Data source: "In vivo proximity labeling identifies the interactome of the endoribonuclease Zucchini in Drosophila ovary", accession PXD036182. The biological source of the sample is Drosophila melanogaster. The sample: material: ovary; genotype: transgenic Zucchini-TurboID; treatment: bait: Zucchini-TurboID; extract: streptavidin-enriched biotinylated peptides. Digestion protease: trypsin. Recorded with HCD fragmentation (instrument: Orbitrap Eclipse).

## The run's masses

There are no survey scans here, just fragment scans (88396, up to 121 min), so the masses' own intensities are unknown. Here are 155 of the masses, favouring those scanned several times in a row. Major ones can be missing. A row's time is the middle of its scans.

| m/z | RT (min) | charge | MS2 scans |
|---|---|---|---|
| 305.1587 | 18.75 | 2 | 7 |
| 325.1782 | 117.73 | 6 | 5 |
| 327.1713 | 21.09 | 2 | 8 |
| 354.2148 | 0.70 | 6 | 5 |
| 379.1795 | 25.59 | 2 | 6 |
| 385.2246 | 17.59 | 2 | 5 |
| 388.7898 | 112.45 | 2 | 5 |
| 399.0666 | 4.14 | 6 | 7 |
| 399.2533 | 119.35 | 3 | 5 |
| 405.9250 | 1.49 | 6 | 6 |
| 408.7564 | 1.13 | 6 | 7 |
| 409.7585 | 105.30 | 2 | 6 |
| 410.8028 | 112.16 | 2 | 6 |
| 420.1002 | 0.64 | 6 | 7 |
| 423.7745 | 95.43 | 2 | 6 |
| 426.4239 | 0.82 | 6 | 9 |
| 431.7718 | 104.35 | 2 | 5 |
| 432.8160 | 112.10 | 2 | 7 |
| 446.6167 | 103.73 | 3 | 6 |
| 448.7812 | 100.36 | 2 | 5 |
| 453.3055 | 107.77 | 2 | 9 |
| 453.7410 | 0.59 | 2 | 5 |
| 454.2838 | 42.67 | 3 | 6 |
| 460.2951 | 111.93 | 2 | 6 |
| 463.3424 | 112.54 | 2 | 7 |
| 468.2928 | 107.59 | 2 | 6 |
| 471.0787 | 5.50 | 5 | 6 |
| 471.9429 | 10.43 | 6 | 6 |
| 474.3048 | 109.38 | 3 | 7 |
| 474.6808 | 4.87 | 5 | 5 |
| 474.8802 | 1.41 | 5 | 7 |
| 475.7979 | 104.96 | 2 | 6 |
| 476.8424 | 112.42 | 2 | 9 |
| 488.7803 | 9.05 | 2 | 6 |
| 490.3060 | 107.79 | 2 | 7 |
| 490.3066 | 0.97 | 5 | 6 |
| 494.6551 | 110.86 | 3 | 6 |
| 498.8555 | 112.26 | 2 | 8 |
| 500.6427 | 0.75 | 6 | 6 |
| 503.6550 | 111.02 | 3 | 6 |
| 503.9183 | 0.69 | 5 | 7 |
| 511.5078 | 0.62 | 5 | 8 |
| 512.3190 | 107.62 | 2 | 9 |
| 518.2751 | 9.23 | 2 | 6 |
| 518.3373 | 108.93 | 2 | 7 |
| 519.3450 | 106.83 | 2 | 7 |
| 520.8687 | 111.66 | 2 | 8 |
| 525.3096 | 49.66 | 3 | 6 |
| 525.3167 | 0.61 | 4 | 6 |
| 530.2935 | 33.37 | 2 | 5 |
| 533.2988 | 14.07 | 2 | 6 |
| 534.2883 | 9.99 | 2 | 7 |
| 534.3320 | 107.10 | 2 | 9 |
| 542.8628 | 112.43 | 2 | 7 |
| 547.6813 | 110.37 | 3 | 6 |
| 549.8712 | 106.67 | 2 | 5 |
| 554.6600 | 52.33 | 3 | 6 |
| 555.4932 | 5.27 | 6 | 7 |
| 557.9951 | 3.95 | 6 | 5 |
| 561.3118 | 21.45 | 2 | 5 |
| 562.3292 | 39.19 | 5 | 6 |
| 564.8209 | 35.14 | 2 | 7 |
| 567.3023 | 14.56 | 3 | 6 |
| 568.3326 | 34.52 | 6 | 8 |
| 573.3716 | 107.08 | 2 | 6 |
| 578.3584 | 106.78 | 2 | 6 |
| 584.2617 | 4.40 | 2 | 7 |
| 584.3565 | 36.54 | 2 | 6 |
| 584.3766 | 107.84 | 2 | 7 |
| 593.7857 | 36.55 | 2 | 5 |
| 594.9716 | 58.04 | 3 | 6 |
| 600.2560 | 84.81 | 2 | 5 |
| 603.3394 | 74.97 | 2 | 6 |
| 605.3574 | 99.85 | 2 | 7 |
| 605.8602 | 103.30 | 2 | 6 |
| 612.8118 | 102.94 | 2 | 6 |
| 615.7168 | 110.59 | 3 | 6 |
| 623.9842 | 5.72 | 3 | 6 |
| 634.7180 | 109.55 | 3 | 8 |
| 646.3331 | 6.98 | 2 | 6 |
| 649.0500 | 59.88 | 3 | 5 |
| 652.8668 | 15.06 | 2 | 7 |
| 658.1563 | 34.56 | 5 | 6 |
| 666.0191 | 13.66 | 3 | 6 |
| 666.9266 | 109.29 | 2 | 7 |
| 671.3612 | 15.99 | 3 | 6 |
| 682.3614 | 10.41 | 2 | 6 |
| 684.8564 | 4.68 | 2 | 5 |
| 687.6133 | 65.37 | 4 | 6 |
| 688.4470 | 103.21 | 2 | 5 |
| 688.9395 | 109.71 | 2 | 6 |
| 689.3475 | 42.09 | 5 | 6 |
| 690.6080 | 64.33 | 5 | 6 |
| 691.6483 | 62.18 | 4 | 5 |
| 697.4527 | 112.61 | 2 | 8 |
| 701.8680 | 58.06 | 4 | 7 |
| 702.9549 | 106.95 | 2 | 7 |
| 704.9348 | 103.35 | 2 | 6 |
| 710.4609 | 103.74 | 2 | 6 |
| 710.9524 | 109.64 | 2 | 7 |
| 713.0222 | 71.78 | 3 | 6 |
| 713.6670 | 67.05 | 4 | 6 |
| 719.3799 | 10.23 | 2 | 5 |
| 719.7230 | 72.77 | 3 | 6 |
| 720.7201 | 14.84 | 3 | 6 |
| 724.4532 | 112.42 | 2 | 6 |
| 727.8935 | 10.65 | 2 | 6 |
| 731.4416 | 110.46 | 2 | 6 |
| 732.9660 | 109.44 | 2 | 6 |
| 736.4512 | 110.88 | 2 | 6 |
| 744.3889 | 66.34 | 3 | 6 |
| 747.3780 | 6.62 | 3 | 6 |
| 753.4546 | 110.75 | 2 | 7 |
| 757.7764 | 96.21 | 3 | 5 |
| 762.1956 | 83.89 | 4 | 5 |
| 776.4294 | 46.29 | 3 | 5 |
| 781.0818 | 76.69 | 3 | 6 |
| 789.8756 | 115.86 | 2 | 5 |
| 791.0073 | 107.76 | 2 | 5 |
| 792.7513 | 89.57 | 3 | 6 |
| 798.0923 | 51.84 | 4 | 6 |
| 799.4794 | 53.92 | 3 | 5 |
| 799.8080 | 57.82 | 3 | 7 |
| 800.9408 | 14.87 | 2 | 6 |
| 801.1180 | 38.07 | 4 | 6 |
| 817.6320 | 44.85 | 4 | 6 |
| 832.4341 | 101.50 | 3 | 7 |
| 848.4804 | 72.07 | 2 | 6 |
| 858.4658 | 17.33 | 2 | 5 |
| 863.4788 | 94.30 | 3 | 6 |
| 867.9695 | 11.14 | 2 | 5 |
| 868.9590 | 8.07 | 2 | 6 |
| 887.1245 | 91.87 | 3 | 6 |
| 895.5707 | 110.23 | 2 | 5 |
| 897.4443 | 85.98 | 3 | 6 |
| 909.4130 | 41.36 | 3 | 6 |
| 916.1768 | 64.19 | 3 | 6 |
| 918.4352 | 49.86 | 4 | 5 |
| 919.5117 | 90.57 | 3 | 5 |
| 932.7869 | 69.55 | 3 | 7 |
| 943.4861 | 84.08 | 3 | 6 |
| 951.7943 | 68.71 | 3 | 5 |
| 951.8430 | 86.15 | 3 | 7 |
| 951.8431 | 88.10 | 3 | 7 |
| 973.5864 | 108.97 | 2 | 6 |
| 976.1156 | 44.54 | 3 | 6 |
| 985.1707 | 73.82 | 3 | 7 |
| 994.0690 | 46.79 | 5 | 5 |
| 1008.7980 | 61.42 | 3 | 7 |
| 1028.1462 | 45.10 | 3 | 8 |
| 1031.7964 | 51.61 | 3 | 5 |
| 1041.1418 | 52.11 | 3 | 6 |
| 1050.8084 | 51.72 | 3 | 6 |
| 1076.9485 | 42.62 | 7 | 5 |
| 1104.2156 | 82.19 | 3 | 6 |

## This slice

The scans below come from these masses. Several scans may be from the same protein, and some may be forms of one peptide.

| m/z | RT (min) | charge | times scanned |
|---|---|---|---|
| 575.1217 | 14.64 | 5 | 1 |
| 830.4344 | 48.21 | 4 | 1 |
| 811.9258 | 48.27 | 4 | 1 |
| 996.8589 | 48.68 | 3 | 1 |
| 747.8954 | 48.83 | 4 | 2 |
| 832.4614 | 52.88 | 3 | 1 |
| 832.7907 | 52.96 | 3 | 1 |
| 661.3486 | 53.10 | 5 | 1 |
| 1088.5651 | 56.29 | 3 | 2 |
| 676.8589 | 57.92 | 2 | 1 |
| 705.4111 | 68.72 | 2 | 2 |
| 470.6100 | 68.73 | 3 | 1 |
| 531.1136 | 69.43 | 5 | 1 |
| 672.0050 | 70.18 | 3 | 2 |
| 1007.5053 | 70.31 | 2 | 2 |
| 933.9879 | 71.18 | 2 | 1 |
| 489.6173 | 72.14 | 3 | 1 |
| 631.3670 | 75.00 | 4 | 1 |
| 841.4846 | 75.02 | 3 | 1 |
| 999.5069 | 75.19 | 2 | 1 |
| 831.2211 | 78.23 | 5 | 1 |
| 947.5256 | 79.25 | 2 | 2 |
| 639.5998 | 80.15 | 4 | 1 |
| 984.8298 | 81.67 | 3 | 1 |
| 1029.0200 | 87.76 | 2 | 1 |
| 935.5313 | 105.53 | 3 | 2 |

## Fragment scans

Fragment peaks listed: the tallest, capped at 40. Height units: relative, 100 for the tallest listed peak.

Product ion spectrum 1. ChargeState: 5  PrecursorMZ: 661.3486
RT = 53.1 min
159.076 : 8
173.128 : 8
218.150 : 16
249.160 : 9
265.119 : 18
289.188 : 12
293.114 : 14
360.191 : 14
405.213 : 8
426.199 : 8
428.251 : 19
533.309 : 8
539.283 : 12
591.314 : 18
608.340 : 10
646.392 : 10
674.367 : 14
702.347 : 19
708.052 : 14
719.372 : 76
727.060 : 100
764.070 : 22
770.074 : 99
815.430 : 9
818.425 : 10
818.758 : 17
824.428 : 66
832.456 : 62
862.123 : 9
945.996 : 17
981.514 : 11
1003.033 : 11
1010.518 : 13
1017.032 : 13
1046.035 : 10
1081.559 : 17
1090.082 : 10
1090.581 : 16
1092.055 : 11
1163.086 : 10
Peak identities:
218.150 → y2+ +AK
289.188 → y3+ +A
674.367 → y17+++
708.052 → y18+++ +T
1090.082 → y19++ +G
727.060 → y19+++
770.074 → y20+++ +E
824.428 → y21+++ +Y
862.123 → y22+++ +I
428.251 → b4+
591.314 → b5+ +Y
719.372 → b6+ +Q
360.191 → b6++
832.456 → b7+ +I
702.347 → b6-NH3+
815.430 → b7-NH3+
159.076 → a2+
265.119 → internal YE-CO
293.114 → internal YE
405.213 → internal IYQ
533.309 → internal KIYQ
1090.581 → y19++ iso1
Best candidate: DAKIYQIYEGTSQIQRLIISRNMYEAAK
Chance of being right: 0.90
From: Medium-chain specific acyl-CoA dehydrogenase, mitochondrial (Mcad, Q9VSA3)

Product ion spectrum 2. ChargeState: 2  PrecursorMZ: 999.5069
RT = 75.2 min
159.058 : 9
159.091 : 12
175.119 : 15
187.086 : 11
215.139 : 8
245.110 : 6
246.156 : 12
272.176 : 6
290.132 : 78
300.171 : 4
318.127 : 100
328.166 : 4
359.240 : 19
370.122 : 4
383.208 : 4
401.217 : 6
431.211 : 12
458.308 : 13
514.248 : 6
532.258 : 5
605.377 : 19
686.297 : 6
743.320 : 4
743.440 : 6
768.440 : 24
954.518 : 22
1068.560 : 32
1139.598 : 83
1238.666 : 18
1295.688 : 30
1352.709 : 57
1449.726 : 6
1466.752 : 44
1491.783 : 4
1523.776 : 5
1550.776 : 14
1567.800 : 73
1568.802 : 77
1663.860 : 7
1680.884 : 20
Peak identities:
175.119 → y1+ +R
246.156 → y2+ +A
359.240 → y3+ +L
458.308 → y4+ +V
605.377 → y5+ +F
768.440 → y6+ +Y
954.518 → y7+ +W
1068.560 → y8+ +N
1139.598 → y9+ +A
1238.666 → y10+ +V
1295.688 → y11+ +G
1352.709 → y12+ +G
1466.752 → y13+ +N
1567.800 → y14+ +T
1680.884 → y15+ +I
318.127 → b2+ +MW
431.211 → b3+ +I
532.258 → b4+ +T
1449.726 → y13-NH3+
1550.776 → y14-NH3+
1663.860 → y15-NH3+
514.248 → b4-H2O+
686.297 → b6-NH3+
743.320 → b7-NH3+
290.132 → a2+
215.139 → internal IT
272.176 → internal WI-CO
300.171 → internal WI
383.208 → internal WIT-H2O
401.217 → internal WIT
159.091 → Imm-W
1568.802 → y14+ iso1
Best candidate: MWITNGGVANWYFVLAR
Chance of being right: 0.99
From: Medium-chain specific acyl-CoA dehydrogenase, mitochondrial (Mcad, Q9VSA3)

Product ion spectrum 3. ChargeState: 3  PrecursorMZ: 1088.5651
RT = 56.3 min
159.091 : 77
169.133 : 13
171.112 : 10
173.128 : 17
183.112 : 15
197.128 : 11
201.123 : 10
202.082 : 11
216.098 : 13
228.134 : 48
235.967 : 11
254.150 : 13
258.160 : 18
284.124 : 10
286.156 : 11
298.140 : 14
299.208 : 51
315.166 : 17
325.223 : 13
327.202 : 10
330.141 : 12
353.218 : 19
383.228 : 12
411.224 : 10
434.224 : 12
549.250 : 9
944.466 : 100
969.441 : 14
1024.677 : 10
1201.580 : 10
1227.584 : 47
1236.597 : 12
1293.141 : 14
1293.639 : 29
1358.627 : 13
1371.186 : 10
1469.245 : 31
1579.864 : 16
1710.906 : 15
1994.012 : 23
Peak identities:
434.224 → y4+
549.250 → y5+ +D
944.466 → y9+
1227.584 → y12+ +PAD
1358.627 → y13+ +M
1236.597 → y23++
1293.141 → y24++ +I
1371.186 → y26++ +GV
1469.245 → y28++ +PV
171.112 → b2+ +LG
228.134 → b3+ +G
327.202 → b4+ +V
201.123 → y2-NH3+
299.208 → a4+
169.133 → internal VP-CO
197.128 → internal VP
254.150 → internal GVP
284.124 → internal PAD
353.218 → internal GVPV
1293.639 → y24++ iso1
Best candidate: LGGVPVGVIAVETRTVEVEMPADPANLDSEAK
Chance of being right: 0.90
From: Acetyl-CoA carboxylase, isoform A (Acc, A1Z784)

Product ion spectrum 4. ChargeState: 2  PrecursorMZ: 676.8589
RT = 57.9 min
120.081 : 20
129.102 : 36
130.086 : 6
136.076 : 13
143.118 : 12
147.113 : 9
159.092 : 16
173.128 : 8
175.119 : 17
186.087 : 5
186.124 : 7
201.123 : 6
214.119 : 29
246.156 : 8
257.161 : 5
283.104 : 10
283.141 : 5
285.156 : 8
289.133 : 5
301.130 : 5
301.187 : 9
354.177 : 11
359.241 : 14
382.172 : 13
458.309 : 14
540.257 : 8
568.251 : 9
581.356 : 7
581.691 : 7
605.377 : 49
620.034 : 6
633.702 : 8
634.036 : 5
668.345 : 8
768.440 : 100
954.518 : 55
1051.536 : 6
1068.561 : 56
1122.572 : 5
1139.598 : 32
Relative to scan 2, this peptide measures about 645.30 Da lighter. Shared peaks include scan 2's y2+, y3+, y4+, y5+, y6+, y7+, y8+ and y9+.
Peak identities:
175.119 → y1+ +R
246.156 → y2+ +A
359.241 → y3+ +L
458.309 → y4+ +V
605.377 → y5+ +F
768.440 → y6+ +Y
954.518 → y7+ +W
1068.561 → y8+ +N
1139.598 → y9+ +A
214.119 → b3+ +GGV
285.156 → b4+ +A
1051.536 → y8-NH3+
1122.572 → y9-NH3+
382.172 → b5-NH3+
568.251 → b6-NH3+
186.124 → a3+
257.161 → a4+
668.345 → precursor-NH3++
186.087 → internal AN
301.130 → internal NW
120.081 → Imm-F
136.076 → Imm-Y
159.092 → Imm-W
Best candidate: GGVANWYFVLAR
Chance of being right: 0.99
From: Medium-chain specific acyl-CoA dehydrogenase, mitochondrial (Mcad, Q9VSA3)

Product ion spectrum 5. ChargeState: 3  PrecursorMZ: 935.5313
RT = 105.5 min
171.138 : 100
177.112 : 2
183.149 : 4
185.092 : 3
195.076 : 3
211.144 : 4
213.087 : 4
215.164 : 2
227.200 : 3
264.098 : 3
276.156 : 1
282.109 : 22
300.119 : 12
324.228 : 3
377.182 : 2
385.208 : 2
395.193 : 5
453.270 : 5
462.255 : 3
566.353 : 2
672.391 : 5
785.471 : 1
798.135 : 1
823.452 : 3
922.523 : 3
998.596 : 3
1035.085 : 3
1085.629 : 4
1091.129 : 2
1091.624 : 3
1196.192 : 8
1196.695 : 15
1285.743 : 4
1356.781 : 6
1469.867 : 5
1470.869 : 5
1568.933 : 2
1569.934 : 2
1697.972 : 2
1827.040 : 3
Peak identities:
276.156 → y2+ +EK
462.255 → y4+ +SV
672.391 → y6+ +PI
785.471 → y7+ +I
998.596 → y9+ +GR
1085.629 → y10+ +S
1285.743 → y12+ +SI
1356.781 → y13+ +A
1469.867 → y14+ +I
1568.933 → y15+ +V
1697.972 → y16+ +E
1091.129 → y20++
1196.192 → y22++ +PL
213.087 → b2+ +DP
300.119 → b3+ +S
195.076 → b2-H2O+
282.109 → b3-H2O+
395.193 → b4-H2O+
185.092 → a2+
324.228 → internal LPL
453.270 → internal PLLE
566.353 → internal PLLEL
1091.624 → y20++ iso1
1196.695 → y22++ iso1
1470.869 → y14+ iso1
1569.934 → y15+ iso1
Best candidate: DPSLPLLELQEVIASISGRIPISVEK picked at isotope +1
Chance of being right: 0.90
Not ruled out: DPSLPLLELQ(deam)EVIASISGRIPISVEK [0.05]
The extra dalton could be deamidation or an isotope peak.
From: Acetyl-CoA carboxylase, isoform A (Acc, A1Z784)

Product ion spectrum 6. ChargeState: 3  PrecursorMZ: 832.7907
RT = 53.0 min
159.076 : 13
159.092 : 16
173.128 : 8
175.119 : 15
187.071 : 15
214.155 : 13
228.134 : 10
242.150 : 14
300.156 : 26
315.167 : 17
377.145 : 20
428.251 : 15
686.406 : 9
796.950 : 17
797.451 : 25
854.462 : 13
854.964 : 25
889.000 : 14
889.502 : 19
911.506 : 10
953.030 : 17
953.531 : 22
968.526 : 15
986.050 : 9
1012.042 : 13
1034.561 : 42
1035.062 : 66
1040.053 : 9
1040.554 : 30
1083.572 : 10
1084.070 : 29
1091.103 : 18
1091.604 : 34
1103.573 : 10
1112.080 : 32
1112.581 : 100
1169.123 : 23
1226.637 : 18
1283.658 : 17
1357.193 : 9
Peak identities:
175.119 → y1+ +R
686.406 → y12++
889.000 → y15++ +IYE
953.030 → y16++ +Q
1034.561 → y17++ +Y
1091.103 → y18++ +I
187.071 → b2+ +DA
315.167 → b3+ +K
428.251 → b4+ +I
159.076 → a2+
889.502 → y15++ iso1
953.531 → y16++ iso1
1035.062 → y17++ iso1
1091.604 → y18++ iso1
Best candidate: DAKIYQIYEGTSQIQRLIISR picked at isotope +1
Chance of being right: 0.90
From: Medium-chain specific acyl-CoA dehydrogenase, mitochondrial (Mcad, Q9VSA3)

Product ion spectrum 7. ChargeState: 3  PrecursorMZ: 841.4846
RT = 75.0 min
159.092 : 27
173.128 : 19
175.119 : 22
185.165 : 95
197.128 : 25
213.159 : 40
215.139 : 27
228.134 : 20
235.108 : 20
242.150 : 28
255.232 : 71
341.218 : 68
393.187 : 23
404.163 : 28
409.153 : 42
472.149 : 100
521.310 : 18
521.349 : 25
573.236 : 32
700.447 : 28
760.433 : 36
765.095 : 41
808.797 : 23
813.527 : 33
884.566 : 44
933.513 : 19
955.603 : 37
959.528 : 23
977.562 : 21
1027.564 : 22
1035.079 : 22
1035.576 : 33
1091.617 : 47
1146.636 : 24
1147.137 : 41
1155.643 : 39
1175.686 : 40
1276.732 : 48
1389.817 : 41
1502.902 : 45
Peak identities:
175.119 → y1+ +R
700.447 → y6+
813.527 → y7+ +L
884.566 → y8+ +A
955.603 → y9+ +A
1175.686 → y11+ +GY
1276.732 → y12+ +T
1389.817 → y13+ +L
1502.902 → y14+ +I
977.562 → y18++
1035.079 → y19++ +D
1091.617 → y20++ +I
1155.643 → y21++ +Q
213.159 → b2+ +VI
341.218 → b3+ +Q
1146.636 → y21-H2O++
1147.137 → y21-NH3++
185.165 → a2+
197.128 → internal LT-H2O
215.139 → internal LT
228.134 → internal LN
235.108 → internal YA
242.150 → internal IQ
1035.576 → y19++ iso1
Best candidate: VIQIDNSHIILTGYAALNKLLGR
Chance of being right: 0.99
From: Acetyl-CoA carboxylase, isoform A (Acc, A1Z784)

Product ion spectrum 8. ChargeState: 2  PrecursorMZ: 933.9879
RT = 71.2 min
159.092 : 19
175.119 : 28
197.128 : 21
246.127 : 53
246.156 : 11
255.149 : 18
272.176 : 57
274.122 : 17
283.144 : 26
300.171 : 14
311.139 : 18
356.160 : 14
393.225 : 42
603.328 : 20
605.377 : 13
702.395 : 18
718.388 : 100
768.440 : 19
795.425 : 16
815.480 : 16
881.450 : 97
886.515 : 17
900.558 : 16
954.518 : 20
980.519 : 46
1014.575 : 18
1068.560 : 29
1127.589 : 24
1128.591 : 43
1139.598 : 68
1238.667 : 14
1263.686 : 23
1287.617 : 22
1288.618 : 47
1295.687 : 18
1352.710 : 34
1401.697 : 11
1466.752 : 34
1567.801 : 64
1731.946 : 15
Against scan 2, this peptide measures about 131.04 Da lighter. Shared peaks include that scan's y7+, y8+, y9+, y10+, y11+, y12+, y13+ and y14+. Shifted by that mass: that scan's b3+ to 300.171 (b2+ here).
Peak identities:
175.119 → y1+ +R
246.156 → y2+ +A
605.377 → y5+ +FVL
768.440 → y6+ +Y
954.518 → y7+ +W
1068.560 → y8+ +N
1139.598 → y9+ +A
1238.667 → y10+ +V
1295.687 → y11+ +G
1352.710 → y12+ +G
1466.752 → y13+ +N
1567.801 → y14+ +T
300.171 → b2+ +WI
272.176 → a2+
159.092 → Imm-W
Best candidate: WITNGGVANWYFVLAR
Chance of being right: 0.99
From: Medium-chain specific acyl-CoA dehydrogenase, mitochondrial (Mcad, Q9VSA3)

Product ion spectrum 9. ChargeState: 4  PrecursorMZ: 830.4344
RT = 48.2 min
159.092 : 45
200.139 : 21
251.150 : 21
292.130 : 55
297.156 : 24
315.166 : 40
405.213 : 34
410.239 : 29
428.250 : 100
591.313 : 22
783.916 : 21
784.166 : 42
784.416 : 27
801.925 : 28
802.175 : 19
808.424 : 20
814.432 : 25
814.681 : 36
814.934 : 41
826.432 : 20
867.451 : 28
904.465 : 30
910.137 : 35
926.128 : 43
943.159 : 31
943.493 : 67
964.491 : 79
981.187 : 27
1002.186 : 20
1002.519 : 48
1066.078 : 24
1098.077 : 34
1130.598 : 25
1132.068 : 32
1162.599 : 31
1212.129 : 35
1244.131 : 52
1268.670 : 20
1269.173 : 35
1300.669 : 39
Against scan 1, this peptide measures about 16.00 Da heavier. The peaks in common include scan 1's b4+ and b5+. Shifted by that mass, divided by the ion's charge: that scan's y19++ to 1098.077, y22+++ to 867.451.
Peak identities:
1098.077 → y19++
1162.599 → y20++ +E
1244.131 → y21++ +Y
1300.669 → y22++ +I
867.451 → y22+++
910.137 → y23+++ +Q
964.491 → y24+++ +Y
1002.186 → y25+++ +I
783.916 → y26++++ +K
315.166 → b3+ +DAK
428.250 → b4+ +I
591.313 → b5+ +Y
200.139 → y2-H2O+
1066.078 → y19-CH4SO++
1130.598 → y20-CH4SO++
1212.129 → y21-CH4SO++
1268.670 → y22-CH4SO++
297.156 → b3-H2O+
410.239 → b4-H2O+
814.432 → precursor-CH4SO++++
405.213 → internal IYQ
784.166 → y26++++ iso1
784.416 → y26++++ iso2
814.681 → precursor-CH4SO++++ iso1
814.934 → precursor-CH4SO++++ iso2
1002.519 → y25+++ iso1
1269.173 → y22-CH4SO++ iso1
Best candidate: DAKIYQIYEGTSQIQRLIISRNM(ox)YEAAK
Chance of being right: 0.90
From: Medium-chain specific acyl-CoA dehydrogenase, mitochondrial (Mcad, Q9VSA3)

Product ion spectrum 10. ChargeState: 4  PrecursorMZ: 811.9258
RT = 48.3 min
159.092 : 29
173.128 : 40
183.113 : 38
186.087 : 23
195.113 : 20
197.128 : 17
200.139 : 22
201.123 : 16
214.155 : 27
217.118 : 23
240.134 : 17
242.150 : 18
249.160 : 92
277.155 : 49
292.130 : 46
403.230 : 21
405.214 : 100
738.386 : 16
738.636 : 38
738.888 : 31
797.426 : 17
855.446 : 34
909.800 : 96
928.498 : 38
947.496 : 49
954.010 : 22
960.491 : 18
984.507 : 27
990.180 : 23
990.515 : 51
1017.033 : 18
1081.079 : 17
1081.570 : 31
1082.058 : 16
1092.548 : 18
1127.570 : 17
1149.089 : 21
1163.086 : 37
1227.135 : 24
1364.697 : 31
Peak identities:
403.230 → y4+
855.446 → y23+++
909.800 → y24+++ +Y
947.496 → y25+++ +I
990.180 → y26+++ +Q
277.155 → b2+ +IY
405.214 → b3+ +Q
249.160 → a2+
990.515 → y26+++ iso1
Best candidate: IYQIYEGTSQIQRLIISRNMYEAAKGQA
Chance of being right: 0.60
Not ruled out: none of these [0.40]
From: Medium-chain specific acyl-CoA dehydrogenase, mitochondrial (Mcad, Q9VSA3), if the peptide is right

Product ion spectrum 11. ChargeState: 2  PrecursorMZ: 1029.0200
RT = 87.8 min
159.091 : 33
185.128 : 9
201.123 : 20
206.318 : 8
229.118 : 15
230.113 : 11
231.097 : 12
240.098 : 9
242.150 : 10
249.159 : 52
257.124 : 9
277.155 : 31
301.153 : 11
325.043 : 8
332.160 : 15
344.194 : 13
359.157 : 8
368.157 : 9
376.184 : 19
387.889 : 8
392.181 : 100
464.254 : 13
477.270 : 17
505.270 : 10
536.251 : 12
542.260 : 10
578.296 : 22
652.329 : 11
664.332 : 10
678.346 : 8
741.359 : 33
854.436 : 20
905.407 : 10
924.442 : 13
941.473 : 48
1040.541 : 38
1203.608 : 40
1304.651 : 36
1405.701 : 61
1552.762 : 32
Peak identities:
464.254 → y4+
578.296 → y5+ +N
741.359 → y6+ +Y
941.473 → y8+ +SL
1040.541 → y9+ +V
1304.651 → y11+ +TY
1405.701 → y12+ +T
1552.762 → y13+ +F
277.155 → b2+ +YL
392.181 → b3+ +D
505.270 → b4+ +L
652.329 → b5+ +F
854.436 → b7+ +TT
1203.608 → b10+ +YVS
924.442 → y8-NH3+
249.159 → a2+
477.270 → a4+
201.123 → internal SL
229.118 → internal LD
301.153 → internal NSV
376.184 → internal DLF
Best candidate: YLDLFTTYVSLYNSVMK
Chance of being right: 0.99
From: ER lumen protein-retaining receptor (KdelR, O76767)

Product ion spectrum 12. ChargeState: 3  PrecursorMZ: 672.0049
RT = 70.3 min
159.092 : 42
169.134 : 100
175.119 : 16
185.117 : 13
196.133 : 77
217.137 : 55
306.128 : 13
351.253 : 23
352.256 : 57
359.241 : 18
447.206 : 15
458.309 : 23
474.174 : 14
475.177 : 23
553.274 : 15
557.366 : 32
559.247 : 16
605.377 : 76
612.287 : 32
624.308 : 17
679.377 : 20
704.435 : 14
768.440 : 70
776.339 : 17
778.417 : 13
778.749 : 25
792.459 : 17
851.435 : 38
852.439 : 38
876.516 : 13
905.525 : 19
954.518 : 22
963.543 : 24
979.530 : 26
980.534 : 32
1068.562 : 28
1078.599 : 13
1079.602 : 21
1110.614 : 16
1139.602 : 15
Compared with scan 2, this peptide measures about 15.99 Da heavier. The peaks in common include that scan's y1+, y3+, y4+, y5+, y6+, y7+, y8+ and y9+. Moved by the same mass: that scan's b3+ to 447.206.
Peak identities:
175.119 → y1+ +R
359.241 → y3+ +LA
458.309 → y4+ +V
605.377 → y5+ +F
768.440 → y6+ +Y
954.518 → y7+ +W
1068.562 → y8+ +N
1139.602 → y9+ +A
447.206 → b3+ +M(ox)WI
776.339 → b7+
306.128 → a2+
159.092 → Imm-W
Best candidate: M(ox)WITNGGVANWYFVLAR
Chance of being right: 0.98
From: Medium-chain specific acyl-CoA dehydrogenase, mitochondrial (Mcad, Q9VSA3)

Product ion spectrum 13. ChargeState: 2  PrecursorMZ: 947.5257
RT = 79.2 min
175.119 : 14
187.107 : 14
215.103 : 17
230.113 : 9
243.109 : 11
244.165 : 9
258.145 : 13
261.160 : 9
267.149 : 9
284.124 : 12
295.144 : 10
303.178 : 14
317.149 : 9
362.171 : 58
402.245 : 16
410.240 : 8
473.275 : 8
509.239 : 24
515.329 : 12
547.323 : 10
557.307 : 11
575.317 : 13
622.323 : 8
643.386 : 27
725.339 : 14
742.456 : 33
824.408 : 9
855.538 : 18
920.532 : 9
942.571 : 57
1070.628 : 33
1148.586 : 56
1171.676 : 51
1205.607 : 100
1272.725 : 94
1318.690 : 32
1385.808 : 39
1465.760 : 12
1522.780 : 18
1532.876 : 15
Peak identities:
175.119 → y1+ +R
303.178 → y2+ +Q
402.245 → y3+ +V
515.329 → y4+ +L
643.386 → y5+ +Q
742.456 → y6+ +V
855.538 → y7+ +I
942.571 → y8+ +S
1070.628 → y9+ +Q
1171.676 → y10+ +T
1272.725 → y11+ +T
1385.808 → y12+ +L
1532.876 → y13+ +F
215.103 → b2+ +DV
362.171 → b3+ +F
509.239 → b4+ +F
622.323 → b5+ +L
187.107 → a2+
230.113 → internal TQ
261.160 → internal FL
267.149 → internal FF-CO
295.144 → internal FF
Best candidate: DVFFLTTQSIVQLVQR
Chance of being right: 0.99
From: Acetyl-CoA carboxylase, isoform A (Acc, A1Z784)

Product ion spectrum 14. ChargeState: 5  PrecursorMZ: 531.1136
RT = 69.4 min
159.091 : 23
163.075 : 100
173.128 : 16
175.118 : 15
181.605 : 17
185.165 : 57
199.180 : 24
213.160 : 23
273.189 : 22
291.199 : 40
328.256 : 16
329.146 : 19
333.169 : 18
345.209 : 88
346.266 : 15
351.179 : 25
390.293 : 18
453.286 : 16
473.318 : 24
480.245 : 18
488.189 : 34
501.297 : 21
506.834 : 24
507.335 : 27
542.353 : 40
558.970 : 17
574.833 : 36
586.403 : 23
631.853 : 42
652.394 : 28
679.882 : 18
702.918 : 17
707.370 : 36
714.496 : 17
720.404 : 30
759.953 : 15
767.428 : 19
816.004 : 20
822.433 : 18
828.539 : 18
Peak identities:
473.318 → y4+
586.403 → y5+ +L
714.496 → y6+ +K
828.539 → y7+ +N
506.834 → y9++ +AL
542.353 → y10++ +A
652.394 → y12++ +GY
702.918 → y13++ +T
816.004 → y15++ +IL
213.160 → b2+ +VI
185.165 → a2+
507.335 → y9++ iso1
Best candidate: VIQIDNSHIILTGYAALNKLLGRK picked at isotope +1
Chance of being right: 0.85
Not ruled out: none of these [0.15]
From: Acetyl-CoA carboxylase, isoform A (Acc, A1Z784)

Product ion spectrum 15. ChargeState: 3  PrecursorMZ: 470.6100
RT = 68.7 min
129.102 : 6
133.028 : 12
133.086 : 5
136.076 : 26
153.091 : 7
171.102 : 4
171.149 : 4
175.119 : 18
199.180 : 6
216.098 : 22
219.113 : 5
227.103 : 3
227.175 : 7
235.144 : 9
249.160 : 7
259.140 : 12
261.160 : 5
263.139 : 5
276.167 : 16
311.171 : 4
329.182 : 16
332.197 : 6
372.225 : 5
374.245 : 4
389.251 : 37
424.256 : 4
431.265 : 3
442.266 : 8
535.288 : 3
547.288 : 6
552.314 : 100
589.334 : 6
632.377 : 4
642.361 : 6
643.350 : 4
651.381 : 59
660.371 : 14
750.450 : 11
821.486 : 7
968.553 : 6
Peak identities:
175.119 → y1+ +R
276.167 → y2+ +T
389.251 → y3+ +L
552.314 → y4+ +Y
651.381 → y5+ +V
750.450 → y6+ +V
821.486 → y7+ +A
968.553 → y8+ +F
216.098 → b2+ +SQ
329.182 → b3+ +I
442.266 → b4+ +L
589.334 → b5+ +F
660.371 → b6+ +A
259.140 → y2-NH3+
372.225 → y3-NH3+
535.288 → y4-NH3+
311.171 → b3-H2O+
424.256 → b4-H2O+
642.361 → b6-H2O+
643.350 → b6-NH3+
632.377 → a6+
199.180 → internal IL-CO
219.113 → internal FA
227.175 → internal IL
235.144 → internal VY-CO
261.160 → internal LF
263.139 → internal VY
332.197 → internal LFA
374.245 → internal ILF
431.265 → internal LFAV
136.076 → Imm-Y
Best candidate: SQILFAVVYLTR
Chance of being right: 0.99
From: ER lumen protein-retaining receptor (KdelR, O76767)

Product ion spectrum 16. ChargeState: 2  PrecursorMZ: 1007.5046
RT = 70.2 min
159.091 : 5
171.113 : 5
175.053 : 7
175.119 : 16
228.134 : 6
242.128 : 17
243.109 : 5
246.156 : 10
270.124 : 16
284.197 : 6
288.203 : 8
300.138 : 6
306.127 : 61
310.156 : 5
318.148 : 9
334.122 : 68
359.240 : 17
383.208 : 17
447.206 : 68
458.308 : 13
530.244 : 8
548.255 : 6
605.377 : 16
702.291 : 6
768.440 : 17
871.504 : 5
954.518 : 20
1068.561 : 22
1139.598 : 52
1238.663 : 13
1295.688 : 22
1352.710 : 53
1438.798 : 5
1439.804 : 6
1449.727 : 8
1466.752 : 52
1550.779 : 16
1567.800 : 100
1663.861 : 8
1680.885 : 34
The same neutral mass as scan 12, at another charge and at about the same time. Shared peaks include that scan's y1+, y3+, y4+, y5+, y6+, y7+, y8+ and y9+.
Peak identities:
175.119 → y1+ +R
246.156 → y2+ +A
359.240 → y3+ +L
458.308 → y4+ +V
605.377 → y5+ +F
768.440 → y6+ +Y
954.518 → y7+ +W
1068.561 → y8+ +N
1139.598 → y9+ +A
1238.663 → y10+ +V
1295.688 → y11+ +G
1352.710 → y12+ +G
1466.752 → y13+ +N
1567.800 → y14+ +T
1680.885 → y15+ +I
334.122 → b2+ +M(ox)W
447.206 → b3+ +I
548.255 → b4+ +T
1449.727 → y13-NH3+
1550.779 → y14-NH3+
1663.861 → y15-NH3+
270.124 → b2-CH4SO+
383.208 → b3-CH4SO+
530.244 → b4-H2O+
702.291 → b6-NH3+
306.127 → a2+
171.113 → internal VA
228.134 → internal GVA
284.197 → internal VLA
159.091 → Imm-W
Best candidate: M(ox)WITNGGVANWYFVLAR
Chance of being right: 0.98
From: Medium-chain specific acyl-CoA dehydrogenase, mitochondrial (Mcad, Q9VSA3)

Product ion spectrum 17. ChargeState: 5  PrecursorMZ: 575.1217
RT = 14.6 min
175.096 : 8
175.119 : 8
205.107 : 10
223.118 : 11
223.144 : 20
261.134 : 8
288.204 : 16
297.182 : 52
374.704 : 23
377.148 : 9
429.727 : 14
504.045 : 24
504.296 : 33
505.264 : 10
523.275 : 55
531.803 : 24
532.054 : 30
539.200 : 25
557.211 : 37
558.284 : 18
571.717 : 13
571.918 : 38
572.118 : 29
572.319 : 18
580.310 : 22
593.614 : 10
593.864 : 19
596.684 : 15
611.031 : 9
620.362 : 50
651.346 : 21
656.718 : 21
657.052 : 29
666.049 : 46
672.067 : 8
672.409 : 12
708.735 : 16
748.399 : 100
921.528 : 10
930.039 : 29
Peak identities:
175.119 → y1+ +R
288.204 → y2+ +L
580.310 → y4+ +YE
651.346 → y5+ +A
748.399 → y6+ +P
374.704 → y6++
596.684 → b16+++
930.039 → b17++ +A
620.362 → b17+++
666.049 → b18+++ +H
708.735 → b19+++ +Q
429.727 → y7-H2O++
921.528 → b17-NH3++
571.717 → precursor-NH3^5
571.918 → precursor-NH3^5 iso1
572.118 → precursor-NH3^5 iso2
572.319 → precursor-NH3^5 iso3
Best candidate: AEHSRVALRSRQVLIAAHQPAYELR
Chance of being right: 0.90
From: Acetyl-CoA carboxylase, isoform A (Acc, A1Z784)

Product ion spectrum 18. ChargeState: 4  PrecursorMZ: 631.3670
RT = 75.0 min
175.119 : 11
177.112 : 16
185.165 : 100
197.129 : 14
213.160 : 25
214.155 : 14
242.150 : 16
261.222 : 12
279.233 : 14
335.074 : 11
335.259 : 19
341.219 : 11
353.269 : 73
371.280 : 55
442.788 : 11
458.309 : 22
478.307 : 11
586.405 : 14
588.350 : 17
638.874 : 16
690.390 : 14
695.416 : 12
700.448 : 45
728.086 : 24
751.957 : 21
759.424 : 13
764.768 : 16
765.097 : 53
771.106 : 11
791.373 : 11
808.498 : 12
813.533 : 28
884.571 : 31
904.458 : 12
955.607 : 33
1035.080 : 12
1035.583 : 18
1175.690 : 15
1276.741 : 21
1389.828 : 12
The same neutral mass as scan 7, at another charge and at about the same time. Recurring here: scan 7's y6+, y7+, y8+, y9+, y11+, y12+, y13+ and y19++.
Peak identities:
175.119 → y1+ +R
458.309 → y4+ +LLG
586.405 → y5+ +K
700.448 → y6+ +N
813.533 → y7+ +L
884.571 → y8+ +A
442.788 → y8++
955.607 → y9+ +A
478.307 → y9++
1175.690 → y11+ +GY
588.350 → y11++
1276.741 → y12+ +T
638.874 → y12++
1389.828 → y13+ +L
695.416 → y13++
751.957 → y14++ +I
808.498 → y15++ +I
1035.080 → y19++
690.390 → y19+++
728.086 → y20+++ +I
213.160 → b2+ +VI
341.219 → b3+ +Q
185.165 → a2+
214.155 → internal IQ-CO
242.150 → internal IQ
1035.583 → y19++ iso1
Best candidate: VIQIDNSHIILTGYAALNKLLGR
Chance of being right: 0.99
From: Acetyl-CoA carboxylase, isoform A (Acc, A1Z784)

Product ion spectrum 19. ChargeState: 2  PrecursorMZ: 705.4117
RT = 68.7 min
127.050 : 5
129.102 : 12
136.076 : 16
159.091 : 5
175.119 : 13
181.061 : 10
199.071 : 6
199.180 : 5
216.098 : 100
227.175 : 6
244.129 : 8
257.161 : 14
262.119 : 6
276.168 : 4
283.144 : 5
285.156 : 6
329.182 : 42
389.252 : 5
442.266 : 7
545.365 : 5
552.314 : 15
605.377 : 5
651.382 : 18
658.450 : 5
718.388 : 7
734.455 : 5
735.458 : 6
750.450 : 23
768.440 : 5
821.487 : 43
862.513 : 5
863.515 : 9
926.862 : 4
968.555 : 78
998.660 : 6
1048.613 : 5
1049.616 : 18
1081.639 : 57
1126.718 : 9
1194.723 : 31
The same neutral mass as scan 15, in a different charge state and at about the same time. Recurring here: scan 15's y1+, y2+, y3+, y4+, y5+, y6+, y7+ and y8+.
Peak identities:
175.119 → y1+ +R
276.168 → y2+ +T
389.252 → y3+ +L
552.314 → y4+ +Y
651.382 → y5+ +V
750.450 → y6+ +V
821.487 → y7+ +A
968.555 → y8+ +F
1081.639 → y9+ +L
1194.723 → y10+ +I
216.098 → b2+ +SQ
329.182 → b3+ +I
442.266 → b4+ +L
199.071 → b2-NH3+
199.180 → internal IL-CO
227.175 → internal IL
136.076 → Imm-Y
Best candidate: SQILFAVVYLTR
Chance of being right: 0.99
From: ER lumen protein-retaining receptor (KdelR, O76767)
Probable co-eluting peptide: GFGVSVQGIIIYR, charge 2, m/z 704.90; its peaks: b3+ 262.119, y6+ 734.455, y7+ 862.513, y9+ 1048.613

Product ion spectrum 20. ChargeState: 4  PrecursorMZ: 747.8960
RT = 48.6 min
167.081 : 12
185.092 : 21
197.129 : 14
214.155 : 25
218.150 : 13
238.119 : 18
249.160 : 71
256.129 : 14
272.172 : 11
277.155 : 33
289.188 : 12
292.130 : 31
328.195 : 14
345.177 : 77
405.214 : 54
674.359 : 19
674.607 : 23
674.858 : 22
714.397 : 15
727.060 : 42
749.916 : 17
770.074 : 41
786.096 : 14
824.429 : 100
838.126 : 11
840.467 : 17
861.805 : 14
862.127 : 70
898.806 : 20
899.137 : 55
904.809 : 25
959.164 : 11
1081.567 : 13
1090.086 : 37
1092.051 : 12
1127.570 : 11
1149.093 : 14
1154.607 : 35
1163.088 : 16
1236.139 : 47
Against scan 1, the neutral mass is about 314.15 Da lighter. Shared peaks include scan 1's y2+, y3+, y19++, y19+++, y20+++, y21+++ and y22+++. Shifted by that mass: scan 1's b5+ to 277.155 (b2+ here), b6+ to 405.214 (b3+ here).
Peak identities:
218.150 → y2+ +AK
289.188 → y3+ +A
1090.086 → y19++
727.060 → y19+++
1154.607 → y20++ +E
770.074 → y20+++
1236.139 → y21++ +Y
824.429 → y21+++
862.127 → y22+++ +I
904.809 → y23+++ +Q
959.164 → y24+++ +Y
277.155 → b2+ +IY
405.214 → b3+ +Q
1081.567 → y19-NH3++
249.160 → a2+
292.130 → internal YQ
Best candidate: IYQIYEGTSQIQRLIISRNMYEAAK
Chance of being right: 0.90
From: Medium-chain specific acyl-CoA dehydrogenase, mitochondrial (Mcad, Q9VSA3)

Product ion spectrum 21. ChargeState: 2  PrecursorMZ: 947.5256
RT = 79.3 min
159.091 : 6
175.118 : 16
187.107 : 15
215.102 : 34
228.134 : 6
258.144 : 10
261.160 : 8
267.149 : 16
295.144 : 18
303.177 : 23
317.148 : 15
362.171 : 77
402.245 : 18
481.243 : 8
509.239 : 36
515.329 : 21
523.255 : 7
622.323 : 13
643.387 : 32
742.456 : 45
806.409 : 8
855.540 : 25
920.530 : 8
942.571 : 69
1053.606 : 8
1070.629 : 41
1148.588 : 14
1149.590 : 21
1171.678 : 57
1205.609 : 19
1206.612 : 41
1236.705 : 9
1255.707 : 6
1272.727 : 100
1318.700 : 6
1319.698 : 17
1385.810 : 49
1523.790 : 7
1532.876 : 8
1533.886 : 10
Same precursor as scan 13 and at about the same time. Recurring here: scan 13's y6+, y7+, y8+, y9+, y10+, y11+, y12+ and y13+.
Peak identities:
175.118 → y1+ +R
303.177 → y2+ +Q
402.245 → y3+ +V
515.329 → y4+ +L
643.387 → y5+ +Q
742.456 → y6+ +V
855.540 → y7+ +I
942.571 → y8+ +S
1070.629 → y9+ +Q
1171.678 → y10+ +T
1272.727 → y11+ +T
1385.810 → y12+ +L
1532.876 → y13+ +F
215.102 → b2+ +DV
362.171 → b3+ +F
509.239 → b4+ +F
622.323 → b5+ +L
1053.606 → y9-NH3+
1255.707 → y11-NH3+
806.409 → b7-H2O+
187.107 → a2+
481.243 → a4+
228.134 → internal VQ
261.160 → internal FL
267.149 → internal FF-CO
295.144 → internal FF
1533.886 → y13+ iso1
Best candidate: DVFFLTTQSIVQLVQR
Chance of being right: 0.99
From: Acetyl-CoA carboxylase, isoform A (Acc, A1Z784)

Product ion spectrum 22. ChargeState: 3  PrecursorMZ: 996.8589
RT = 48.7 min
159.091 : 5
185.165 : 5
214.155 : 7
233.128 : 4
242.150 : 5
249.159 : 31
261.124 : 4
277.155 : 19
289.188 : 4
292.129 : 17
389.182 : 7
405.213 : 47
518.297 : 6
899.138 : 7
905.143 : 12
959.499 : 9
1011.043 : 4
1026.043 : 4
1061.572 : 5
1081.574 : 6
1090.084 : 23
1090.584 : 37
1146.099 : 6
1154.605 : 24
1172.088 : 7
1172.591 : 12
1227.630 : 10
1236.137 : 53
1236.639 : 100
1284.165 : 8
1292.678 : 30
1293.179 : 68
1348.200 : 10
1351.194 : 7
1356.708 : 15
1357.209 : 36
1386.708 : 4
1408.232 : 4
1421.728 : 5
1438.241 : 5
The same neutral mass as scan 20, in a different charge state and at about the same time. Shared peaks include scan 20's b2+, b3+, y3+, y19++, y20++ and y21++.
Peak identities:
289.188 → y3+ +AAK
1011.043 → y17++
1061.572 → y18++ +T
1090.084 → y19++ +G
1154.605 → y20++ +E
1236.137 → y21++ +Y
1292.678 → y22++ +I
1356.708 → y23++ +Q
1438.241 → y24++ +Y
277.155 → b2+ +IY
405.213 → b3+ +Q
518.297 → b4+ +I
1421.728 → b24++
1081.574 → y19-NH3++
1146.099 → y20-NH3++
1227.630 → y21-NH3++
1284.165 → y22-NH3++
1348.200 → y23-NH3++
249.159 → a2+
214.155 → internal QI-CO
242.150 → internal QI
292.129 → internal YQ
1090.584 → y19++ iso1
1236.639 → y21++ iso1
1293.179 → y22++ iso1
1357.209 → y23++ iso1
Best candidate: IYQIYEGTSQIQRLIISRNMYEAAK
Chance of being right: 0.90
From: Medium-chain specific acyl-CoA dehydrogenase, mitochondrial (Mcad, Q9VSA3)

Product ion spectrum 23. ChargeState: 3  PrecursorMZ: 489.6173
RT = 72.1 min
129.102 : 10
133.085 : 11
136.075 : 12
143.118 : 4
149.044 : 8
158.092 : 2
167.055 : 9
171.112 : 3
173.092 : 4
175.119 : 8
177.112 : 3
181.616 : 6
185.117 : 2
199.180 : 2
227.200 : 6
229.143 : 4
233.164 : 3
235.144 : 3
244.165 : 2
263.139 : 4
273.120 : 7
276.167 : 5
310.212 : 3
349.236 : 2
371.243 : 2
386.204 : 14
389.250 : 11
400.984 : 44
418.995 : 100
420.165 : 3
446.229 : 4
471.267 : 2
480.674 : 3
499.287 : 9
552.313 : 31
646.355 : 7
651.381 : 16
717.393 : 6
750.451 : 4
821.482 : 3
Compared with scan 19, this peptide measures about 57.02 Da heavier. The peaks in common include that scan's y1+, y2+, y3+, y4+, y5+, y6+ and y7+. Shifted by that mass: scan 19's b2+ to 273.120, b3+ to 386.204, b4+ to 499.287.
Peak identities:
175.119 → y1+ +R
276.167 → y2+ +T
389.250 → y3+ +L
552.313 → y4+ +Y
651.381 → y5+ +V
750.451 → y6+ +V
821.482 → y7+ +A
273.120 → b2+ +(cam)-SQ
386.204 → b3+ +I
499.287 → b4+ +L
646.355 → b5+ +F
717.393 → b6+ +A
158.092 → y1-NH3+
371.243 → y3-H2O+
136.075 → Imm-Y
Best candidate: (cam)-SQILFAVVYLTR
Chance of being right: 0.70
Not ruled out: none of these [0.30]
From: ER lumen protein-retaining receptor (KdelR, O76767), if the peptide is right

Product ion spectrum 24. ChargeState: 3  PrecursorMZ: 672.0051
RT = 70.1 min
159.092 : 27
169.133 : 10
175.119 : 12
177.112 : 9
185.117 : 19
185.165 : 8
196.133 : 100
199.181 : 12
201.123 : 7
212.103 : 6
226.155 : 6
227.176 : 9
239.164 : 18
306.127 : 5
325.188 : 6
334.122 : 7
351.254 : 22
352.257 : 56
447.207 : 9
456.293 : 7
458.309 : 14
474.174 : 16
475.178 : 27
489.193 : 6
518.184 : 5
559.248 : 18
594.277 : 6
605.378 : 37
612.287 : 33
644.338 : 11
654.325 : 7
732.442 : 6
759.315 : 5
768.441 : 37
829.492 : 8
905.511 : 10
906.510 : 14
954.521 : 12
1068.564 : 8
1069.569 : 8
The same precursor as scan 12 and at about the same time. The peaks in common include that scan's b3+, y1+, y4+, y5+, y6+, y7+ and y8+.
Peak identities:
175.119 → y1+ +R
458.309 → y4+ +VLA
605.378 → y5+ +F
768.441 → y6+ +Y
954.521 → y7+ +W
1068.564 → y8+ +N
334.122 → b2+ +M(ox)W
447.207 → b3+ +I
759.315 → b7-NH3+
306.127 → a2+
159.092 → Imm-W
1069.569 → y8+ iso1
Best candidate: M(ox)WITNGGVANWYFVLAR
Chance of being right: 0.98
From: Medium-chain specific acyl-CoA dehydrogenase, mitochondrial (Mcad, Q9VSA3)

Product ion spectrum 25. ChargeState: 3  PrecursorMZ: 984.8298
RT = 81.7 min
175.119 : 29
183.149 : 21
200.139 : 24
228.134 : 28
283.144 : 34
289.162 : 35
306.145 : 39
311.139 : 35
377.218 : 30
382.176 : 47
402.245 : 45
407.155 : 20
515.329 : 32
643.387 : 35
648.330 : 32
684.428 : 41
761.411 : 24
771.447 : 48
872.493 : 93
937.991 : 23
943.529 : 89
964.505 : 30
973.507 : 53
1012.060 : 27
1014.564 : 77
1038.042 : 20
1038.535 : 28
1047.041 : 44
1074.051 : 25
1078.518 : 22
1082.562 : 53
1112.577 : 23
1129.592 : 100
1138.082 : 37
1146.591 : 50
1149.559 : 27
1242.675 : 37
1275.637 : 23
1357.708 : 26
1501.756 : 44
Peak identities:
175.119 → y1+ +R
648.330 → y6+
761.411 → y7+ +I
1078.518 → y10+ +DMA
1149.559 → y11+ +A
306.145 → b3+ +TFG
937.991 → b17++
Best candidate: TFGVPIAYHQAVQFMLADMAIGVETSR
Chance of being right: 0.60
Not ruled out: none of these [0.40]
From: Medium-chain specific acyl-CoA dehydrogenase, mitochondrial (Mcad, Q9VSA3), if the peptide is right
Probable co-eluting peptide: QVAGSMKLELAQYREVAAFAQFGSDLDAATQQLLNR, charge 4, m/z 985.76; its peaks: b2+ 228.134, y2+ 289.162, y3+ 402.245, y4+ 515.329, y5+ 643.387, y6+ 771.447, y7+ 872.493, y8+ 943.529, y9+ 1014.564, y10+ 1129.592, y11+ 1242.675, y12+ 1357.708, y14+ 1501.756

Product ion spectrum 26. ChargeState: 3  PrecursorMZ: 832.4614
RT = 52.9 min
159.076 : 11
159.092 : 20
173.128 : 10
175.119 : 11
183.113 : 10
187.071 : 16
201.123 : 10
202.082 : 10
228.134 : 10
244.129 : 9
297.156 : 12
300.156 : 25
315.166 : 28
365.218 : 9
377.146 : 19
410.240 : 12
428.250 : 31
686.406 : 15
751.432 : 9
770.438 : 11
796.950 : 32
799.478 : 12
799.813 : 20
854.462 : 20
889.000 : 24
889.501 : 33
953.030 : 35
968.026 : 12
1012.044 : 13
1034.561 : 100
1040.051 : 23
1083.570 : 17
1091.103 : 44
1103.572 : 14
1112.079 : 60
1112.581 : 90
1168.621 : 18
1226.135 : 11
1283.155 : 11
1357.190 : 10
Compared with scan 9, the neutral mass is about 823.35 Da lighter. Shared peaks include scan 9's b3+ and b4+. Moved by the same mass, divided by the ion's charge: scan 9's y19++ to 686.406 (y12++ here), y22++ to 889.000 (y15++ here).
Peak identities:
175.119 → y1+ +R
686.406 → y12++
889.000 → y15++ +IYE
953.030 → y16++ +Q
1034.561 → y17++ +Y
1091.103 → y18++ +I
770.438 → y19+++ +K
187.071 → b2+ +DA
315.166 → b3+ +K
428.250 → b4+ +I
297.156 → b3-H2O+
410.240 → b4-H2O+
159.076 → a2+
889.501 → y15++ iso1
Best candidate: DAKIYQIYEGTSQIQRLIISR
Chance of being right: 0.90
From: Medium-chain specific acyl-CoA dehydrogenase, mitochondrial (Mcad, Q9VSA3)

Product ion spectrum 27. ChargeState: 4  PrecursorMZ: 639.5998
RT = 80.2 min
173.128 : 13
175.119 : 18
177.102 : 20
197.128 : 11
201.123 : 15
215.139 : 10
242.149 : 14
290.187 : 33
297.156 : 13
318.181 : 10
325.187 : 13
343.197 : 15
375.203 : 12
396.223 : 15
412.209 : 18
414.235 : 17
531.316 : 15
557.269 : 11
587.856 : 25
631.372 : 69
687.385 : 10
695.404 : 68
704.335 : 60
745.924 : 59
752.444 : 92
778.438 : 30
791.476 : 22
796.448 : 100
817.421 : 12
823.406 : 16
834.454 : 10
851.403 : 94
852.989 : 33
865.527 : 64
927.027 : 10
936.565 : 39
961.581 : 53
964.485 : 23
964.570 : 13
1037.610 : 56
Peak identities:
175.119 → y1+ +R
531.316 → y8++
587.856 → y9++ +I
631.372 → y10++ +S
695.404 → y11++ +Q
745.924 → y12++ +T
796.448 → y13++ +T
852.989 → y14++ +L
557.269 → b5+
704.335 → b6+ +F
851.403 → b7+ +F
964.485 → b8+ +L
823.406 → a7+
173.128 → internal SI-CO
197.128 → internal LT-H2O
201.123 → internal SI
215.139 → internal LT
Best candidate: ADRDVFFLTTQSIVQLVQRYR
Chance of being right: 0.99
From: Acetyl-CoA carboxylase, isoform A (Acc, A1Z784)
Probable co-eluting peptide: AAVTAIGFILFR, charge 2, m/z 639.88; its peaks: b3+ 242.149, b4+ 343.197, b5+ 414.235, y6+ 752.444, y7+ 865.527, y8+ 936.565, y9+ 1037.610

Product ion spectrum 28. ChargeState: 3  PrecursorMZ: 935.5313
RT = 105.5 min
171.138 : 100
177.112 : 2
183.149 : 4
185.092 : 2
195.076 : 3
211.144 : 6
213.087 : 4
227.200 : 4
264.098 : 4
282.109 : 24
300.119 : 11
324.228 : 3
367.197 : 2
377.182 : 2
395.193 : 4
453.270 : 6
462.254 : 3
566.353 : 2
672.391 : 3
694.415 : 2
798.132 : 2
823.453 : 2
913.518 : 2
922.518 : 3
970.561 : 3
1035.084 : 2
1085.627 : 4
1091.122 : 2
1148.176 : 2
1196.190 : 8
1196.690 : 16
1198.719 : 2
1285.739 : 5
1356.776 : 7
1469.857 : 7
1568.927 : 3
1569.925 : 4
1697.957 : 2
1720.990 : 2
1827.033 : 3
Peak identities:
462.254 → y4+
672.391 → y6+ +PI
1085.627 → y10+
1198.719 → y11+ +I
1285.739 → y12+ +S
1356.776 → y13+ +A
1469.857 → y14+ +I
1568.927 → y15+ +V
1697.957 → y16+ +E
913.518 → y17++ +Q
1091.122 → y20++ +LEL
1196.190 → y22++ +PL
213.087 → b2+ +DP
300.119 → b3+ +S
195.076 → b2-H2O+
282.109 → b3-H2O+
395.193 → b4-H2O+
185.092 → a2+
324.228 → internal LPL
453.270 → internal PLLE
566.353 → internal PLLEL
694.415 → internal PLLELQ
1196.690 → y22++ iso1
1569.925 → y15+ iso1
Best candidate: DPSLPLLELQEVIASISGRIPISVEK picked at isotope +1
Chance of being right: 0.98
From: Acetyl-CoA carboxylase, isoform A (Acc, A1Z784)

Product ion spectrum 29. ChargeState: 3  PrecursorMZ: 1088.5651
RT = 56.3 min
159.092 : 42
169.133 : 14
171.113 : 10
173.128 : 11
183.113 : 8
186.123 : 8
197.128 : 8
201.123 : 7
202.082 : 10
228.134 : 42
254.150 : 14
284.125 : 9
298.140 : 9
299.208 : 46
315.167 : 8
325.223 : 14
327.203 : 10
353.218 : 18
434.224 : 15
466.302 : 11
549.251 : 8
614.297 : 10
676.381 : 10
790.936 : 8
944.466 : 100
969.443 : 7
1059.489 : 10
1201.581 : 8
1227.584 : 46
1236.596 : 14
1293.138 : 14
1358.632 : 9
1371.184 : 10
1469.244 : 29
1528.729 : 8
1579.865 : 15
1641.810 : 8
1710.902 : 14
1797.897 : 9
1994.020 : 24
Same precursor as scan 3 and at about the same time. Shared peaks include scan 3's y5+, y9+, y12+, y13+, y23++, y24++, y26++ and y28++.
Peak identities:
434.224 → y4+
549.251 → y5+ +D
944.466 → y9+
1059.489 → y10+ +D
1227.584 → y12+ +PA
614.297 → y12++
1358.632 → y13+ +M
1236.596 → y23++
1293.138 → y24++ +I
1371.184 → y26++ +GV
1469.244 → y28++ +PV
171.113 → b2+ +LG
228.134 → b3+ +G
327.203 → b4+ +V
201.123 → y2-NH3+
299.208 → a4+
169.133 → internal VP-CO
197.128 → internal VP
254.150 → internal GVP
284.125 → internal PAD
353.218 → internal GVPV
466.302 → internal PVGVI
Best candidate: LGGVPVGVIAVETRTVEVEMPADPANLDSEAK
Chance of being right: 0.90
From: Acetyl-CoA carboxylase, isoform A (Acc, A1Z784)

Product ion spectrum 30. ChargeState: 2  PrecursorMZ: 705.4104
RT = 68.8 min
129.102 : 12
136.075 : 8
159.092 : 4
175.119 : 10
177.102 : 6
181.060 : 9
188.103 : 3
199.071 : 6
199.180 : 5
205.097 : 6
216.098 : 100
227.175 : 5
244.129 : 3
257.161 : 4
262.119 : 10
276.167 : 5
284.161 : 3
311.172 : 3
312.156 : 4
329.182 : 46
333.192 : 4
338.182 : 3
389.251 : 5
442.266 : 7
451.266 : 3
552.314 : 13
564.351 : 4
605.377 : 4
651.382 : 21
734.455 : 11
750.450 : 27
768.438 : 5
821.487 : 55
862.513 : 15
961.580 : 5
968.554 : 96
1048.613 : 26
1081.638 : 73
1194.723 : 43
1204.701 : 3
Same neutral mass as scan 15, at another charge and at about the same time. Shared peaks include that scan's y1+, y2+, y3+, y4+, y5+, y6+, y7+ and y8+.
Peak identities:
175.119 → y1+ +R
276.167 → y2+ +T
389.251 → y3+ +L
552.314 → y4+ +Y
651.382 → y5+ +V
750.450 → y6+ +V
821.487 → y7+ +A
968.554 → y8+ +F
1081.638 → y9+ +L
1194.723 → y10+ +I
216.098 → b2+ +SQ
329.182 → b3+ +I
442.266 → b4+ +L
199.071 → b2-NH3+
311.172 → b3-H2O+
312.156 → b3-NH3+
188.103 → a2+
199.180 → internal IL-CO
227.175 → internal IL
136.075 → Imm-Y
Best candidate: SQILFAVVYLTR
Chance of being right: 0.99
From: ER lumen protein-retaining receptor (KdelR, O76767)
Probable co-eluting peptide: GFGVSVQGIIIYR, charge 2, m/z 704.90; its peaks: b2+ 205.097, b3+ 262.119, y2+ 338.182, y3+ 451.266, y4+ 564.351, y6+ 734.455, y7+ 862.513, y8+ 961.580, y9+ 1048.613, y11+ 1204.701

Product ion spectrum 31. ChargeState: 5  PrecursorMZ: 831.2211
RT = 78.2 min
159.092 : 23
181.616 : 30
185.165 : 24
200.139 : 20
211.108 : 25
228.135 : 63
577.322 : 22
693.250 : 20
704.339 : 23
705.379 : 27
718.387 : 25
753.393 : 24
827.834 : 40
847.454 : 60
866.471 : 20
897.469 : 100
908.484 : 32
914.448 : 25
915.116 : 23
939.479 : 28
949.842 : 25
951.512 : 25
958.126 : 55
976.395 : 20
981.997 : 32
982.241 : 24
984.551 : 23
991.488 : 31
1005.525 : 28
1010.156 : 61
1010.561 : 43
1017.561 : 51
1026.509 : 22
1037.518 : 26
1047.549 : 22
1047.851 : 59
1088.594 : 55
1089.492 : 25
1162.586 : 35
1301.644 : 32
Peak identities:
577.322 → y5+
705.379 → y6+ +Q
939.479 → y8+ +SF
1026.509 → y9+ +S
1037.518 → y18++
1162.586 → y20++ +HI
914.448 → y24+++
958.126 → y25+++ +M
1010.156 → y27+++ +GV
1047.851 → y28+++ +L
228.135 → b2+ +VQ
897.469 → b8+
1010.561 → b9+ +L
211.108 → b2-NH3+
200.139 → a2+
Best candidate: VQSEKPDILLGVMC(cam)GSLHIADRQITESFSSFQTSLEK picked at isotope +1
Chance of being right: 0.90
From: Acetyl-CoA carboxylase, isoform A (Acc, A1Z784)

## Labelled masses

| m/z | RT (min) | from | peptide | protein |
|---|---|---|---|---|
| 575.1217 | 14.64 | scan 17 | AEHSRVALRSRQVLIAAHQPAYELR | Acc |
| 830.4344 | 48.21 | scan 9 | DAKIYQIYEGTSQIQRLIISRNM(ox)YEAAK | Mcad |
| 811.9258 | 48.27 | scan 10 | IYQIYEGTSQIQRLIISRNMYEAAKGQA (uncertain) | Mcad, if the peptide is right |
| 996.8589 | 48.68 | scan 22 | IYQIYEGTSQIQRLIISRNMYEAAK | Mcad |
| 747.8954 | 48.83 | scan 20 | IYQIYEGTSQIQRLIISRNMYEAAK | Mcad |
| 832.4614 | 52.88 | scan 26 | DAKIYQIYEGTSQIQRLIISR | Mcad |
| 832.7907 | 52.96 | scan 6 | DAKIYQIYEGTSQIQRLIISR picked at isotope +1 | Mcad |
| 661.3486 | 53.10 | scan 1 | DAKIYQIYEGTSQIQRLIISRNMYEAAK | Mcad |
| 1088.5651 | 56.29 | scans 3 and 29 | LGGVPVGVIAVETRTVEVEMPADPANLDSEAK | Acc |
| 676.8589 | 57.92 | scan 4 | GGVANWYFVLAR | Mcad |
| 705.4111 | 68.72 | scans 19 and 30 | SQILFAVVYLTR | KdelR |
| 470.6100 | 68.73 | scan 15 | SQILFAVVYLTR | KdelR |
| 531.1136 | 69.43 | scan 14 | VIQIDNSHIILTGYAALNKLLGRK picked at isotope +1 | Acc |
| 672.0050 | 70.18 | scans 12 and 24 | M(ox)WITNGGVANWYFVLAR | Mcad |
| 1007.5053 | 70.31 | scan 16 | M(ox)WITNGGVANWYFVLAR | Mcad |
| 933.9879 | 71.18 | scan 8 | WITNGGVANWYFVLAR | Mcad |
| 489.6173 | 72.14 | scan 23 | (cam)-SQILFAVVYLTR (uncertain) | KdelR, if the peptide is right |
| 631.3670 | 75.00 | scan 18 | VIQIDNSHIILTGYAALNKLLGR | Acc |
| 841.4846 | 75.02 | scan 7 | VIQIDNSHIILTGYAALNKLLGR | Acc |
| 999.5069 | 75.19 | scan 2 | MWITNGGVANWYFVLAR | Mcad |
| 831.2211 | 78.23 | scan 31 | VQSEKPDILLGVMC(cam)GSLHIADRQITESFSSFQTSLEK picked at isotope +1 | Acc |
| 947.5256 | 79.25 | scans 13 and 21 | DVFFLTTQSIVQLVQR | Acc |
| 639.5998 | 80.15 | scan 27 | ADRDVFFLTTQSIVQLVQRYR | Acc |
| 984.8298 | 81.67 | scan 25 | TFGVPIAYHQAVQFMLADMAIGVETSR (uncertain) | Mcad, if the peptide is right |
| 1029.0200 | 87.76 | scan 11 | YLDLFTTYVSLYNSVMK | KdelR |
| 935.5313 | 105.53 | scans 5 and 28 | DPSLPLLELQEVIASISGRIPISVEK picked at isotope +1 | Acc |

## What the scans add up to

- Scans 1, 2, 4, 6, 8, 9, 12, 16, 20, 22, 24 and 26: 6 peptides of Medium-chain specific acyl-CoA dehydrogenase, mitochondrial (Mcad, Q9VSA3). These scans cover residues 186-202 and 389-416 of its 419 residues. Scans 10 and 25 may belong here too.
- Scans 3, 5, 7, 13, 14, 17, 18, 21, 27, 28, 29 and 31: 8 peptides of Acetyl-CoA carboxylase, isoform A (Acc, A1Z784). These scans cover residues 758-794, 1027-1052, 1092-1112, 1208-1232, 1969-1992 and 2109-2140 of its 2482 residues.
- Scans 11, 15, 19 and 30: 2 peptides of ER lumen protein-retaining receptor (KdelR, O76767). These scans cover residues 36-64 of its 212 residues. Scan 23 may belong here too.